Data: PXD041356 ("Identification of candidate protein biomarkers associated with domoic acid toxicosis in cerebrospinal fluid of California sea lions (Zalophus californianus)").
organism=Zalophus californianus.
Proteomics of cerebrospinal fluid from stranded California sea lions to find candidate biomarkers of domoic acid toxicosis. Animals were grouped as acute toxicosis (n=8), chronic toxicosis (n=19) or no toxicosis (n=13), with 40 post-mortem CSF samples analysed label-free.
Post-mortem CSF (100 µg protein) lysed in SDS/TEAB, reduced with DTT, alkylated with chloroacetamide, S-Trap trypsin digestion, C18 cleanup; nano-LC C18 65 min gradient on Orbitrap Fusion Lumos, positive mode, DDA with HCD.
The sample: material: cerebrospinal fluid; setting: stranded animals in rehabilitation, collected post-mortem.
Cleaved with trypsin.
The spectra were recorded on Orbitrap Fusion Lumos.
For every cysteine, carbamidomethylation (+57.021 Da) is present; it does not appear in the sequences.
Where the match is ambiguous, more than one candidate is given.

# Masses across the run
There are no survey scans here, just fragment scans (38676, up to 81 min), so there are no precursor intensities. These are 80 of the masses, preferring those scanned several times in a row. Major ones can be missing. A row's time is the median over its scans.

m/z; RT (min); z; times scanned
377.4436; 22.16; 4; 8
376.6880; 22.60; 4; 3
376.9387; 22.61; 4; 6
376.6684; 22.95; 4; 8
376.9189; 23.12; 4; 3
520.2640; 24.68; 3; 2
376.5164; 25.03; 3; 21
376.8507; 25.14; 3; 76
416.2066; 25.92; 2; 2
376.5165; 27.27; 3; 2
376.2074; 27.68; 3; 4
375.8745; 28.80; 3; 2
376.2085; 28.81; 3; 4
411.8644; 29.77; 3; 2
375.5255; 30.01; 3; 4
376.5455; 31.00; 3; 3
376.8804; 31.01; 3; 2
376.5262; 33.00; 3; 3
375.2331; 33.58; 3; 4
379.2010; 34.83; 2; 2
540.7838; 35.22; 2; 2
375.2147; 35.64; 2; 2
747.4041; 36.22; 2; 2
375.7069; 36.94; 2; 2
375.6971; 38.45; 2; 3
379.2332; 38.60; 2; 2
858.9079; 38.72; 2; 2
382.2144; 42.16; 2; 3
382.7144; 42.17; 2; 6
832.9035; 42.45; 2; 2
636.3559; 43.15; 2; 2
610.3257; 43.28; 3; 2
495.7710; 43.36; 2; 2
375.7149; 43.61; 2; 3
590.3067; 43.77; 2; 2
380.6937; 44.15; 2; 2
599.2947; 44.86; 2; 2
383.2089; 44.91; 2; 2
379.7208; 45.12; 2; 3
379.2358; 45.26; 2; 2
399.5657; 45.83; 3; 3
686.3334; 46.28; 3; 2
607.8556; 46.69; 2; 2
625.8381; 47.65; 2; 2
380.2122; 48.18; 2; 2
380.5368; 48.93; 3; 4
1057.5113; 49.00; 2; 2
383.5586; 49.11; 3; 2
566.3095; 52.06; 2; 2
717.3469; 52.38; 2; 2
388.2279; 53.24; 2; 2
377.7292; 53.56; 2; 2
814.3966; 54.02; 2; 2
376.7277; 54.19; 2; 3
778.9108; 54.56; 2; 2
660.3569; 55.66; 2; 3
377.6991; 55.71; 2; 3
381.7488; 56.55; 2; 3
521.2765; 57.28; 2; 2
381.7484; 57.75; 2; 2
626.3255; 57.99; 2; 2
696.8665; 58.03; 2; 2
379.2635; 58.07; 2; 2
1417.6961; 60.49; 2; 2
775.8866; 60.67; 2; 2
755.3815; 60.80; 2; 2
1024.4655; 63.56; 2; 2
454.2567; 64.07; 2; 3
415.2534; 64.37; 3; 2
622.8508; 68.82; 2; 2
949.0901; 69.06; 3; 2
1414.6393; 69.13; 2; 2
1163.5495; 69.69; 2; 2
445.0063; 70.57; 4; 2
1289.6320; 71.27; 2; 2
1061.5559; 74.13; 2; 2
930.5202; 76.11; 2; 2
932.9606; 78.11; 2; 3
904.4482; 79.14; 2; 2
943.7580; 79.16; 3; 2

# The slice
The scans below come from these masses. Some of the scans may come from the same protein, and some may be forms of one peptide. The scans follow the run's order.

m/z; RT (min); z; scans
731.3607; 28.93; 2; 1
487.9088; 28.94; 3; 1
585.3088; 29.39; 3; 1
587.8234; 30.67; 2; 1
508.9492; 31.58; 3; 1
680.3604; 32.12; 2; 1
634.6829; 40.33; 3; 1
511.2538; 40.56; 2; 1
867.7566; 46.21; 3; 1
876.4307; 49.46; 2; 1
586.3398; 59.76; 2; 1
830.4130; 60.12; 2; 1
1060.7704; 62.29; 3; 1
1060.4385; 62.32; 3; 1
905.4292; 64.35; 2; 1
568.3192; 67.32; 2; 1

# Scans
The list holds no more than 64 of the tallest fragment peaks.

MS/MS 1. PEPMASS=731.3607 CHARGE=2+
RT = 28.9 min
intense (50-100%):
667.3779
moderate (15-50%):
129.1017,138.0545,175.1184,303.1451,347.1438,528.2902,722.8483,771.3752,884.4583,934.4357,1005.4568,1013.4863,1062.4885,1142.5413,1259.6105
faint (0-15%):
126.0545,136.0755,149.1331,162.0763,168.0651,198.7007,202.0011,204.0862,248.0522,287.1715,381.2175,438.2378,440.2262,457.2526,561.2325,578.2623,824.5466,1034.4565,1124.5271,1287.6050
Assignment: YREELGGEAGPQR (confidence 99%)
Marked peaks:
m/z 136.0755: immonium Y
m/z 175.1184: y1
m/z 303.1451: b2-NH3
m/z 440.2262: y4-NH3
m/z 457.2526: y4
m/z 528.2902: y5
m/z 561.2325: b4-NH3
m/z 578.2623: b4
m/z 722.8483: precursor-NH3 2+
m/z 771.3752: y8
m/z 884.4583: y9
m/z 934.4357: b8
m/z 1005.4568: b9
m/z 1013.4863: y10
m/z 1062.4885: b10
m/z 1124.5271: y11-H2O
m/z 1142.5413: y11
m/z 1259.6105: a12
m/z 1287.6050: b12

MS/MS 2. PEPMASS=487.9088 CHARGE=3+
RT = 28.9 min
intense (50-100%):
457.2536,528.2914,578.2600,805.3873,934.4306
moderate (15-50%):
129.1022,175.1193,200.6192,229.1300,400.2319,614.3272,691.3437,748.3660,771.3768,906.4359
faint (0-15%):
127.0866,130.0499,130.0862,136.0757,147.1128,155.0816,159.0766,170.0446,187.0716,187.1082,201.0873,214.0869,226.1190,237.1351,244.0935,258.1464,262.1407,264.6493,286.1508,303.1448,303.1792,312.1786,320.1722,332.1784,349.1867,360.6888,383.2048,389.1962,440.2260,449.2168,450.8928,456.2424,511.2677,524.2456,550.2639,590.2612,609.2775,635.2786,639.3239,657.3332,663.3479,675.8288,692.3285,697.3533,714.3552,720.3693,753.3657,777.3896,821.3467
Same neutral mass as scan 1, at another charge and at about the same time. The peaks in common include that scan's b4, b8, y1, y4, y5 and y8.
Assignment: YREELGGEAGPQR (confidence 99%)
Marked peaks:
m/z 127.0866: int(GP-CO)
m/z 136.0757: immonium Y
m/z 155.0816: int(GP)
m/z 159.0766: int(GE-CO)
m/z 175.1193: y1
m/z 187.0716: int(GE)
m/z 200.6192: y3 2+
m/z 201.0873: int(EA)
m/z 226.1190: int(PQ)
m/z 229.1300: y4 2+
m/z 244.0935: int(GGE)
m/z 264.6493: y5 2+
m/z 286.1508: y2-NH3
m/z 303.1448: b2-NH3
m/z 303.1792: y2
m/z 320.1722: b2
m/z 383.2048: y3-NH3
m/z 400.2319: y3
m/z 440.2260: y4-NH3
m/z 449.2168: b3
m/z 457.2536: y4
m/z 511.2677: y5-NH3
m/z 528.2914: y5
m/z 550.2639: a4
m/z 578.2600: b4
m/z 639.3239: y6-H2O
m/z 657.3332: y6
m/z 663.3479: a5
m/z 691.3437: b5
m/z 714.3552: y7
m/z 720.3693: a6
m/z 748.3660: b6
m/z 753.3657: y8-H2O
m/z 771.3768: y8
m/z 777.3896: a7
m/z 805.3873: b7
m/z 906.4359: a8
m/z 934.4306: b8

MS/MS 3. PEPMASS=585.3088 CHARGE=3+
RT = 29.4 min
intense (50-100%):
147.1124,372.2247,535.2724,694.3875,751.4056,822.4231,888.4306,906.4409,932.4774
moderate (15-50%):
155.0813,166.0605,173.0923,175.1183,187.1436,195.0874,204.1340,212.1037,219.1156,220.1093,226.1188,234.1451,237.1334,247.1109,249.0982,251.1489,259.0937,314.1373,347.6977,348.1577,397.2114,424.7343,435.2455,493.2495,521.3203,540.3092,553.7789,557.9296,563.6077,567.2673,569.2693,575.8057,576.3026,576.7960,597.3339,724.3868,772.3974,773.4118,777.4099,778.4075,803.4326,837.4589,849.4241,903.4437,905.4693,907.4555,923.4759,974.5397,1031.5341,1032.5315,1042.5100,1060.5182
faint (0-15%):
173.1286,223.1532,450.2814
Assignment: EAGPRPPGSGPGPGPAPGAK (confidence 90%)
Marked peaks:
m/z 147.1124: y1
m/z 173.0923: a2
m/z 212.1037: int(GPG)
m/z 226.1188: int(AGP)
m/z 347.6977: y8 2+
m/z 372.2247: y4
m/z 424.7343: y10 2+
m/z 493.2495: b5-H2O
m/z 540.3092: y6
m/z 597.3339: y7
m/z 694.3875: y8
m/z 751.4056: y9
m/z 777.4099: y18 2+
m/z 849.4241: b9
m/z 888.4306: b10-H2O
m/z 906.4409: b10
m/z 1031.5341: y13-H2O
m/z 1042.5100: b12-H2O
m/z 1060.5182: b12
Another precursor seems to contribute: RPAEDM[Oxidation]EEEQAFKR (3+), giving y1 175.1183, y3 450.2814, y4 521.3203, b5 569.2693, y7 907.4555

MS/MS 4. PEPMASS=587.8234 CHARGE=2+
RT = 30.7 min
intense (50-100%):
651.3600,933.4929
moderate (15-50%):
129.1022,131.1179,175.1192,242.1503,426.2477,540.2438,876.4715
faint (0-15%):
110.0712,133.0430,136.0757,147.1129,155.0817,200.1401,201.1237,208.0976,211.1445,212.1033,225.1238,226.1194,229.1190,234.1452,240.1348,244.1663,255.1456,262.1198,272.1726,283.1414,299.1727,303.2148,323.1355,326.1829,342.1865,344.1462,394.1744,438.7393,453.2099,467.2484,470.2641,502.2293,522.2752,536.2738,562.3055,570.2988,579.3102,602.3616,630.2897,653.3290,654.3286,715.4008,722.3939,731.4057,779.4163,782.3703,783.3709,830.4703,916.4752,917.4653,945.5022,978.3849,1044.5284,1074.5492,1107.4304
Assignment: LQGPGAPQPGPR (confidence 99%)
Marked peaks:
m/z 155.0817: int(GP)
m/z 175.1192: y1
m/z 212.1033: int(GPG)
m/z 225.1238: b2-NH3
m/z 226.1194: int(PQ)
m/z 242.1503: b2
m/z 255.1456: y2-NH3
m/z 272.1726: y2
m/z 283.1414: int(QGP)
m/z 299.1727: b3
m/z 326.1829: y6 2+
m/z 426.2477: y4
m/z 438.7393: y9 2+
m/z 467.2484: y10 2+
m/z 579.3102: precursor-NH3 2+
m/z 651.3600: y6
m/z 722.3939: y7
m/z 779.4163: y8
m/z 876.4715: y9
m/z 933.4929: y10
m/z 1044.5284: y11-NH3
Another precursor seems to contribute: VEDVEALDRK (2+), giving y1 147.1129, b2 229.1190, y2 303.2148, b3 344.1462, y5 602.3616, y6 731.4057, y7 830.4703, y8 945.5022, y9 1074.5492

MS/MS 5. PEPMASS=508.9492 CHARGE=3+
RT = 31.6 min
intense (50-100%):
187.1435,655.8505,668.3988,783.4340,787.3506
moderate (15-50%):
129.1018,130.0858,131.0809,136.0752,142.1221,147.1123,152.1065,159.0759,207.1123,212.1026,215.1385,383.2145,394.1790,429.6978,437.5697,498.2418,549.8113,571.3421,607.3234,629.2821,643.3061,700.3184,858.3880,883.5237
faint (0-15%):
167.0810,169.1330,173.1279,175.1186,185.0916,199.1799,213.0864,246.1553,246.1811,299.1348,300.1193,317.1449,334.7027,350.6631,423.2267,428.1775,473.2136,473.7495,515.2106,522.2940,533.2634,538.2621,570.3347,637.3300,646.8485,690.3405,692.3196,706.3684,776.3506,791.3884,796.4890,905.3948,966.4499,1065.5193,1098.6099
Assignment: LTPDSQSKPPEVVK (confidence 99%)
Marked peaks:
m/z 129.1018: y1-H2O
m/z 130.0858: y1-NH3
m/z 147.1123: y1
m/z 173.1279: y3 2+
m/z 187.1435: a2
m/z 215.1385: b2
m/z 246.1811: y2
m/z 300.1193: int(PDS)
m/z 334.7027: y6 2+
m/z 428.1775: int(PDSQ)
m/z 437.5697: y12 3+
m/z 515.2106: int(PDSQS)
m/z 522.2940: int(PPEVV)
m/z 549.8113: y10 2+
m/z 571.3421: y5
m/z 607.3234: y11 2+
m/z 643.3061: int(PDSQSK)
m/z 646.8485: y12-H2O 2+
m/z 655.8505: y12 2+
m/z 668.3988: y6
m/z 706.3684: y13 2+
m/z 796.4890: y7
m/z 883.5237: y8
m/z 1098.6099: y10

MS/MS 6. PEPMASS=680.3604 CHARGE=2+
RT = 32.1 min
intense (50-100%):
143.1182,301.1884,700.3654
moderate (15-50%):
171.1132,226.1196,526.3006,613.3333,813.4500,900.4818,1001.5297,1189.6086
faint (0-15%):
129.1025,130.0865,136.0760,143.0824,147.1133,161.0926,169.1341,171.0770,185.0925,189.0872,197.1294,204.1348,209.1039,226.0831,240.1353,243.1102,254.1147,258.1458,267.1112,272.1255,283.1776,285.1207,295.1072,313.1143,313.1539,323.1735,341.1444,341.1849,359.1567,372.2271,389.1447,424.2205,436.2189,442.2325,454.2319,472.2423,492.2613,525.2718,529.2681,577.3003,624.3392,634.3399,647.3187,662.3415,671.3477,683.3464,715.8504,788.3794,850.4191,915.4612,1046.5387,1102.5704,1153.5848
Assignment: AVSTTSISSPQPGK (confidence 99%)
Marked peaks:
m/z 129.1025: y1-H2O
m/z 130.0865: y1-NH3
m/z 143.1182: a2
m/z 147.1133: y1
m/z 161.0926: int(ST-CO)
m/z 171.0770: int(ST-H2O)
m/z 171.1132: b2
m/z 185.0925: int(SP)
m/z 189.0872: int(ST)
m/z 204.1348: y2
m/z 226.1196: int(PQ)
m/z 240.1353: b3-H2O
m/z 254.1147: int(SSP-H2O)
m/z 258.1458: b3
m/z 272.1255: int(SSP)
m/z 283.1776: y3-H2O
m/z 301.1884: y3
m/z 313.1539: int(SPQ)
m/z 323.1735: int(PQP)
m/z 341.1849: b4-H2O
m/z 442.2325: b5-H2O
m/z 492.2613: y10-H2O 2+
m/z 526.3006: y5
m/z 529.2681: b6-H2O
m/z 613.3333: y6
m/z 700.3654: y7
m/z 813.4500: y8
m/z 900.4818: y9
m/z 1001.5297: y10
m/z 1102.5704: y11
m/z 1189.6086: y12

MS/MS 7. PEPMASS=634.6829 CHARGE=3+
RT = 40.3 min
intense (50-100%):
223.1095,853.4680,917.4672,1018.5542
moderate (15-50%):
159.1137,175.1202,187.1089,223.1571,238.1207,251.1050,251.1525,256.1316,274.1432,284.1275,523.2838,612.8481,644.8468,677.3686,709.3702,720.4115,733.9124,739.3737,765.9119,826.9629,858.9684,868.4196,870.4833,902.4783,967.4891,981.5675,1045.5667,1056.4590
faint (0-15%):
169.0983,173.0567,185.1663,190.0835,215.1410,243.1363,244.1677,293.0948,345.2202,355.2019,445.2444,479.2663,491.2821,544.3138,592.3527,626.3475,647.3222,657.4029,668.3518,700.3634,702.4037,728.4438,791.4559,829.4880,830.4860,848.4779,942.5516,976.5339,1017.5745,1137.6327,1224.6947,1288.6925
Assignment: no peptide assigned

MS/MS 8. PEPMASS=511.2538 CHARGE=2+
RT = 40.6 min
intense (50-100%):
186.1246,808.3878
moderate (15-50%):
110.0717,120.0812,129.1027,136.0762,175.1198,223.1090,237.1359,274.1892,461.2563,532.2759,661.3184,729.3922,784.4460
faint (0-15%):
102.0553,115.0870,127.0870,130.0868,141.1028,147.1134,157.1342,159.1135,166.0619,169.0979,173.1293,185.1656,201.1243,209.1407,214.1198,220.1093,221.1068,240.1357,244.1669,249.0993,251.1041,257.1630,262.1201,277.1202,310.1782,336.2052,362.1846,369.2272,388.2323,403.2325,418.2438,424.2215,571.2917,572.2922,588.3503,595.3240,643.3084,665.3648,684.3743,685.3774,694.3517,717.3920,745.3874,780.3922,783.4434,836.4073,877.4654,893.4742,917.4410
Assignment: NVFEEEVR (confidence 99%)
Marked peaks:
m/z 102.0553: immonium E
m/z 120.0812: immonium F
m/z 175.1198: y1
m/z 186.1246: a2
m/z 214.1198: b2
m/z 257.1630: y2-NH3
m/z 274.1892: y2
m/z 403.2325: y3
m/z 532.2759: y4
m/z 643.3084: y5-H2O
m/z 661.3184: y5
m/z 808.3878: y6
Another precursor seems to contribute: VHVIFNYK (2+), giving y1 147.1134, b2 237.1359, y2 310.1782, b3 336.2052, y3 424.2215, y4 571.2917, y5 684.3743, y6 783.4434

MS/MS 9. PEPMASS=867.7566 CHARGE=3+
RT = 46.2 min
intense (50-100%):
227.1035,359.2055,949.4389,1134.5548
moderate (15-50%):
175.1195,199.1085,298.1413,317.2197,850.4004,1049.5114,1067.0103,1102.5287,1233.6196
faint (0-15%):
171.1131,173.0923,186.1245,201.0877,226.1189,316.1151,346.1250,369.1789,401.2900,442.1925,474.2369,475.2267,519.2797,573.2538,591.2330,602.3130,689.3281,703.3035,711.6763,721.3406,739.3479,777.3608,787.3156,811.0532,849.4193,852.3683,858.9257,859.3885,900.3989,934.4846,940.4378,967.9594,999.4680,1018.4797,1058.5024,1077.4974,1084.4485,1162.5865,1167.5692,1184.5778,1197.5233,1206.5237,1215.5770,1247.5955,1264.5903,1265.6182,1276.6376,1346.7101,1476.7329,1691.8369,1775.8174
Assignment: AVPEAPTGGESEELVGKPYSQDPSR with an M+1 precursor (confidence 99%)
Marked peaks:
m/z 171.1131: b2
m/z 173.0923: int(EA-CO)
m/z 175.1195: y1
m/z 186.1245: int(GK)
m/z 199.1085: int(PT)
m/z 201.0877: int(EA)
m/z 227.1035: int(PE)
m/z 298.1413: int(PEA)
m/z 346.1250: int(ESE)
m/z 359.2055: y3
m/z 442.1925: int(PTGGE)
m/z 474.2369: y4
m/z 475.2267: y8 2+
m/z 689.3281: y6
m/z 949.4389: y8
m/z 967.9594: y18 2+
m/z 1018.4797: y19 2+
m/z 1058.5024: y20-NH3 2+
m/z 1067.0103: y20 2+
m/z 1102.5287: y21 2+
m/z 1134.5548: y10
m/z 1215.5770: y23 2+
m/z 1233.6196: y11
m/z 1346.7101: y12
m/z 1691.8369: y15

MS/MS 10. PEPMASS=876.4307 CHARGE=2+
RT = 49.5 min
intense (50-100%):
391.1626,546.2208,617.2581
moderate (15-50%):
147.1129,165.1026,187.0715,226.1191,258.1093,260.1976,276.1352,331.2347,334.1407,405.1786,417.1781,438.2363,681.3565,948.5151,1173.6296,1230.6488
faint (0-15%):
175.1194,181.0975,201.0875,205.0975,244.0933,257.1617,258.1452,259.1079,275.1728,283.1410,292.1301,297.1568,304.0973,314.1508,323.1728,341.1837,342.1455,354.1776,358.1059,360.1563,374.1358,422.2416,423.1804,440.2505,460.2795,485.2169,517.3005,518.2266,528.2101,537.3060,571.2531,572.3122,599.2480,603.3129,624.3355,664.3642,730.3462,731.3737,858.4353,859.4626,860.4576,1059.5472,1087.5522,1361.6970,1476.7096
Assignment: FQDMGPQAPVGSVYQK (confidence 99%)
Marked peaks:
m/z 147.1129: y1
m/z 257.1617: y2-H2O
m/z 258.1452: y2-NH3
m/z 259.1079: b2-NH3
m/z 275.1728: y2
m/z 276.1352: b2
m/z 283.1410: int(GPQ)
m/z 297.1568: int(PQA)
m/z 304.0973: int(DMG)
m/z 341.1837: int(PVGS)
m/z 354.1776: int(GPQA)
m/z 374.1358: b3-NH3
m/z 391.1626: b3
m/z 438.2363: y3
m/z 440.2505: int(PVGSV)
m/z 537.3060: y4
m/z 603.3129: int(PVGSVY)
m/z 624.3355: y5
m/z 681.3565: y6
m/z 730.3462: y14-NH3 2+
m/z 859.4626: y8-H2O
m/z 860.4576: y8-NH3
m/z 948.5151: y9
m/z 1059.5472: y10-NH3
m/z 1173.6296: y11
m/z 1230.6488: y12
m/z 1361.6970: y13
m/z 1476.7096: y14

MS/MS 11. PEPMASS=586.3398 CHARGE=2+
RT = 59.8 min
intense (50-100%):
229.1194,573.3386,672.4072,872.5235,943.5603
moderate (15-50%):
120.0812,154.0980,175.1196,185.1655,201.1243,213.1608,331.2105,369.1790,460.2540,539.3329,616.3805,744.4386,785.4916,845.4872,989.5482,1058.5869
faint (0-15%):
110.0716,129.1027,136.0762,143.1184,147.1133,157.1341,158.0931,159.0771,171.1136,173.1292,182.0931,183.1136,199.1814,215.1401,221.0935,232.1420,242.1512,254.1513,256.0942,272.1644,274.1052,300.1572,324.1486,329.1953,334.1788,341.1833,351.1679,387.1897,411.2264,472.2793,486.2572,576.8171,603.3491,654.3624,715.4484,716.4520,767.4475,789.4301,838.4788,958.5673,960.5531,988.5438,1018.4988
Assignment: LDASLVIEGVR (confidence 99%)
Marked peaks:
m/z 158.0931: y1-NH3
m/z 159.0771: int(AS)
m/z 175.1196: y1
m/z 185.1655: int(LV-CO)
m/z 201.1243: a2
m/z 213.1608: int(LV)
m/z 229.1194: b2
m/z 256.0942: int(DAS-H2O)
m/z 272.1644: a3
m/z 274.1052: int(DAS)
m/z 300.1572: b3
m/z 331.2105: y3
m/z 369.1790: b4-H2O
m/z 387.1897: b4
m/z 460.2540: y4
m/z 472.2793: y9 2+
m/z 573.3386: y5
m/z 672.4072: y6
m/z 785.4916: y7
m/z 872.5235: y8
m/z 943.5603: y9
m/z 1058.5869: y10

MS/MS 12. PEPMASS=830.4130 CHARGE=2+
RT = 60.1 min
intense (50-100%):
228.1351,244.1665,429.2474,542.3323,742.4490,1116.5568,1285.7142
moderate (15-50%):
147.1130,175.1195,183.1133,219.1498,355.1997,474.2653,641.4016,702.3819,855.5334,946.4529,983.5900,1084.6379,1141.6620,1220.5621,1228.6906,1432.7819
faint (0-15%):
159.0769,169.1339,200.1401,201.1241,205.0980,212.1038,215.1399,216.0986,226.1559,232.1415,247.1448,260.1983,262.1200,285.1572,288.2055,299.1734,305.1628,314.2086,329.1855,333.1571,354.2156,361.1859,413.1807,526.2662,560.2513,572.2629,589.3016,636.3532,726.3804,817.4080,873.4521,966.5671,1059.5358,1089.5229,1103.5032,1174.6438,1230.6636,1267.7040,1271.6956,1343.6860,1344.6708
Assignment: ASASGGIGIEDIDLEGR (confidence 99%)
Marked peaks:
m/z 159.0769: b2
m/z 175.1195: y1
m/z 212.1038: b3-H2O
m/z 232.1415: y2
m/z 361.1859: y3
m/z 413.1807: b6-H2O
m/z 474.2653: y4
m/z 526.2662: b7-H2O
m/z 589.3016: y5
m/z 702.3819: y6
m/z 817.4080: y7
m/z 946.4529: y8
m/z 1059.5358: y9
m/z 1116.5568: y10
m/z 1343.6860: y13

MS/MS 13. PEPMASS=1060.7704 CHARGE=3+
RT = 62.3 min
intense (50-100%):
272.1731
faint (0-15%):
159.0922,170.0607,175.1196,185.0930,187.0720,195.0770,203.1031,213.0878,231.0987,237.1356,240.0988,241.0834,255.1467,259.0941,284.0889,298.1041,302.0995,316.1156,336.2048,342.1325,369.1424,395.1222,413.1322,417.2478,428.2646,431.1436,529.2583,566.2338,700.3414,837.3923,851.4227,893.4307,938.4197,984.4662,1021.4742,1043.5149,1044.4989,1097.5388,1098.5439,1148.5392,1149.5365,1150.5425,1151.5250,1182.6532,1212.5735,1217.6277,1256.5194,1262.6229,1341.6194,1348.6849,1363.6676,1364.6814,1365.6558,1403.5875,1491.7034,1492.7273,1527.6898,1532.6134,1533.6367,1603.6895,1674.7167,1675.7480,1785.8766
Assignment: ETEN[Deamidated]GEEGEEEAAEFGEEDLFHQQGDPR with an M+1 precursor (confidence 85%); another sequence or form (confidence 15%)
Marked peaks:
m/z 175.1196: y1
m/z 187.0720: int(GE)
m/z 203.1031: a2
m/z 213.0878: b2-H2O
m/z 231.0987: b2
m/z 241.0834: int(EE-H2O)
m/z 255.1467: y2-NH3
m/z 259.0941: int(EE)
m/z 272.1731: y2
m/z 284.0889: int(EN[Deamidated]G-H2O)
m/z 298.1041: int(GEE-H2O)
m/z 302.0995: int(EN[Deamidated]G)
m/z 316.1156: int(GEE)
m/z 342.1325: b3-H2O
m/z 431.1436: int(EN[Deamidated]GE)
m/z 700.3414: y6
m/z 837.3923: y7
m/z 984.4662: y8
m/z 1097.5388: y9
m/z 1098.5439: y9 isotope
m/z 1212.5735: y10
m/z 1341.6194: y11
m/z 1527.6898: y13

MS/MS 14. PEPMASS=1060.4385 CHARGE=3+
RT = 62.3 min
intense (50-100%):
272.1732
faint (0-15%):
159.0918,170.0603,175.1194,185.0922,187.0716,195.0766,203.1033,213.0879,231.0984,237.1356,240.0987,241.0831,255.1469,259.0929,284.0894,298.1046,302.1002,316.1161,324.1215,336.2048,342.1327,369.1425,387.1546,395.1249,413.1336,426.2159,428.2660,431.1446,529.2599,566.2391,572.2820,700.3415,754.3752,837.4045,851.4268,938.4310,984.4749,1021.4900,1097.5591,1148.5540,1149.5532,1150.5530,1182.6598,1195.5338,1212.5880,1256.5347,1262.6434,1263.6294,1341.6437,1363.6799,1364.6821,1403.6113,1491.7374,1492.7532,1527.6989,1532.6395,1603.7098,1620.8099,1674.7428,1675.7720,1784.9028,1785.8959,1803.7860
Assignment: ETEN[Deamidated]GEEGEEEAAEFGEEDLFHQQGDPR (confidence 70%); ETENGEEGEEEAAEFGEEDLFHQQGDPR with an M+1 precursor (confidence 15%)
The 1 Da shift has two readings: isotope or deamidation.
Marked peaks under the best match:
m/z 175.1194: y1
m/z 187.0716: int(GE)
m/z 203.1033: a2
m/z 213.0879: b2-H2O
m/z 231.0984: b2
m/z 241.0831: int(EE-H2O)
m/z 255.1469: y2-NH3
m/z 259.0929: int(EE)
m/z 272.1732: y2
m/z 284.0894: int(EN[Deamidated]G-H2O)
m/z 298.1046: int(GEE-H2O)
m/z 302.1002: int(EN[Deamidated]G)
m/z 316.1161: int(GEE)
m/z 342.1327: b3-H2O
m/z 426.2159: y4-H2O
m/z 431.1446: int(EN[Deamidated]GE)
m/z 572.2820: y5
m/z 700.3415: y6
m/z 837.4045: y7
m/z 984.4749: y8
m/z 1097.5591: y9
m/z 1195.5338: y21 2+
m/z 1212.5880: y10
m/z 1341.6437: y11
m/z 1527.6989: y13
m/z 1674.7428: y14
m/z 1803.7860: y15

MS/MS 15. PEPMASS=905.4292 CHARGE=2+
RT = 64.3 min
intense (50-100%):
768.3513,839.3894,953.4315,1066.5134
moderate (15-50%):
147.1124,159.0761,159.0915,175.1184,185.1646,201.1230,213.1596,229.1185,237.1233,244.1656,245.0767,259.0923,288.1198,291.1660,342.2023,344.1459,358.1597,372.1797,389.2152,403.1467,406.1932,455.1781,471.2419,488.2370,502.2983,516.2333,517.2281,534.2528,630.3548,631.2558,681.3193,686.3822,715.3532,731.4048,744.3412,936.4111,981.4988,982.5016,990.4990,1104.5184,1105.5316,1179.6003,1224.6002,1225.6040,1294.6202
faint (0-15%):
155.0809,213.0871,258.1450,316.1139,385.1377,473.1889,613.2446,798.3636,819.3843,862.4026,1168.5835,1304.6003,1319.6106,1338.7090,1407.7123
Assignment: SAEDLDLLNASFQDGSK (confidence 99%)
Marked peaks:
m/z 147.1124: y1
m/z 159.0761: b2
m/z 201.1230: int(DL-CO)
m/z 229.1185: int(DL)
m/z 245.0767: int(ED)
m/z 288.1198: b3
m/z 291.1660: y3
m/z 316.1139: int(AED)
m/z 342.2023: int(LDL)
m/z 344.1459: int(DLD)
m/z 358.1597: int(EDL)
m/z 385.1377: b4-H2O
m/z 403.1467: b4
m/z 406.1932: y4
m/z 473.1889: int(EDLD)
m/z 488.2370: a5
m/z 516.2333: b5
m/z 517.2281: y5-NH3
m/z 534.2528: y5
m/z 613.2446: b6-H2O
m/z 631.2558: b6
m/z 681.3193: y6
m/z 744.3412: b7
m/z 768.3513: y7
m/z 839.3894: y8
m/z 936.4111: y9-NH3
m/z 953.4315: y9
m/z 1066.5134: y10
m/z 1179.6003: y11
m/z 1294.6202: y12
m/z 1407.7123: y13

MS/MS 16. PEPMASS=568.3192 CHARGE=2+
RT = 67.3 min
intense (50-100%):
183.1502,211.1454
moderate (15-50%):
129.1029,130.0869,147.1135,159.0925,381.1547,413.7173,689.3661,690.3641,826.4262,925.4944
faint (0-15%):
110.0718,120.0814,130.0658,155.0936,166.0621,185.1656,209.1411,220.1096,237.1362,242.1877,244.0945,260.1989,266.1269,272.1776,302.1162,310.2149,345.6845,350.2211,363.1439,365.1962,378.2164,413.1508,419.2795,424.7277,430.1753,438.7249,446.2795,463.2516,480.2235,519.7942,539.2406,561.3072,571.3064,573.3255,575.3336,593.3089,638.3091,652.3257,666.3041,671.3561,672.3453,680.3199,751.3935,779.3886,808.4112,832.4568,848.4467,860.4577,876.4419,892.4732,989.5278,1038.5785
Assignment: FKGLM[Oxidation]PASLR (confidence 50%); another sequence or form (confidence 50%)
Marked peaks:
m/z 120.0814: immonium F
m/z 345.6845: b6 2+
m/z 424.7277: b8 2+
m/z 446.2795: b4
m/z 593.3089: b5
m/z 672.3453: b6-H2O
m/z 690.3641: b6
m/z 848.4467: b8
m/z 860.4577: y8

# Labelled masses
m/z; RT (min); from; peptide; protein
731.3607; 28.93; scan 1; YREELGGEAGPQR; DBNL
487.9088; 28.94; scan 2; YREELGGEAGPQR; DBNL
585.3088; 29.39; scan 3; EAGPRPPGSGPGPGPAPGAK; BSN
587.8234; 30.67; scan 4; LQGPGAPQPGPR; BSN
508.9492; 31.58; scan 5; LTPDSQSKPPEVVK; SYNJ1
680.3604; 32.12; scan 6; AVSTTSISSPQPGK; DBNL
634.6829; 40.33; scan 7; not assigned; -
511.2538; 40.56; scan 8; NVFEEEVR; LMNB2
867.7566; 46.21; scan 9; AVPEAPTGGESEELVGKPYSQDPSR with an M+1 precursor; BSN
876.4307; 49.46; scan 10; FQDMGPQAPVGSVYQK; DBNL
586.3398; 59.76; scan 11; LDASLVIEGVR; HAPLN2
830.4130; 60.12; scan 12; ASASGGIGIEDIDLEGR; LMNB2
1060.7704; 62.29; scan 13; ETEN[Deamidated]GEEGEEEAAEFGEEDLFHQQGDPR with an M+1 precursor; LMNB2
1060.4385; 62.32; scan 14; ETEN[Deamidated]GEEGEEEAAEFGEEDLFHQQGDPR (uncertain); LMNB2
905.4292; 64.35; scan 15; SAEDLDLLNASFQDGSK; SYNJ1
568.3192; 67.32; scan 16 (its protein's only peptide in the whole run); FKGLM[Oxidation]PASLR (uncertain); CEP112, if the peptide is right (rests on one peptide)

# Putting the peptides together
- Scans 1, 2, 6 and 10: 3 peptides of Drebrin-like protein (DBNL, A0A6P9FF65). These scans cover residues 149-164, 224-236 and 270-283 of its 429 residues.
- Scans 3, 4 and 9: 3 peptides of Protein bassoon (BSN, A0A6J2C9C1). These scans cover residues 266-277, 394-413 and 644-668 of its 3909 residues.
- Scans 5 and 15: 2 peptides of Synaptojanin-1 (SYNJ1, A0A6J2CAE8). These scans cover residues 902-918 and 1300-1313 of its 1653 residues.
- Scans 8, 12, 13 and 14: 3 peptides of Lamin-B2 (LMNB2, A0A6J2C4P3). These scans cover residues 251-258, 498-514 and 615-642 of its 651 residues.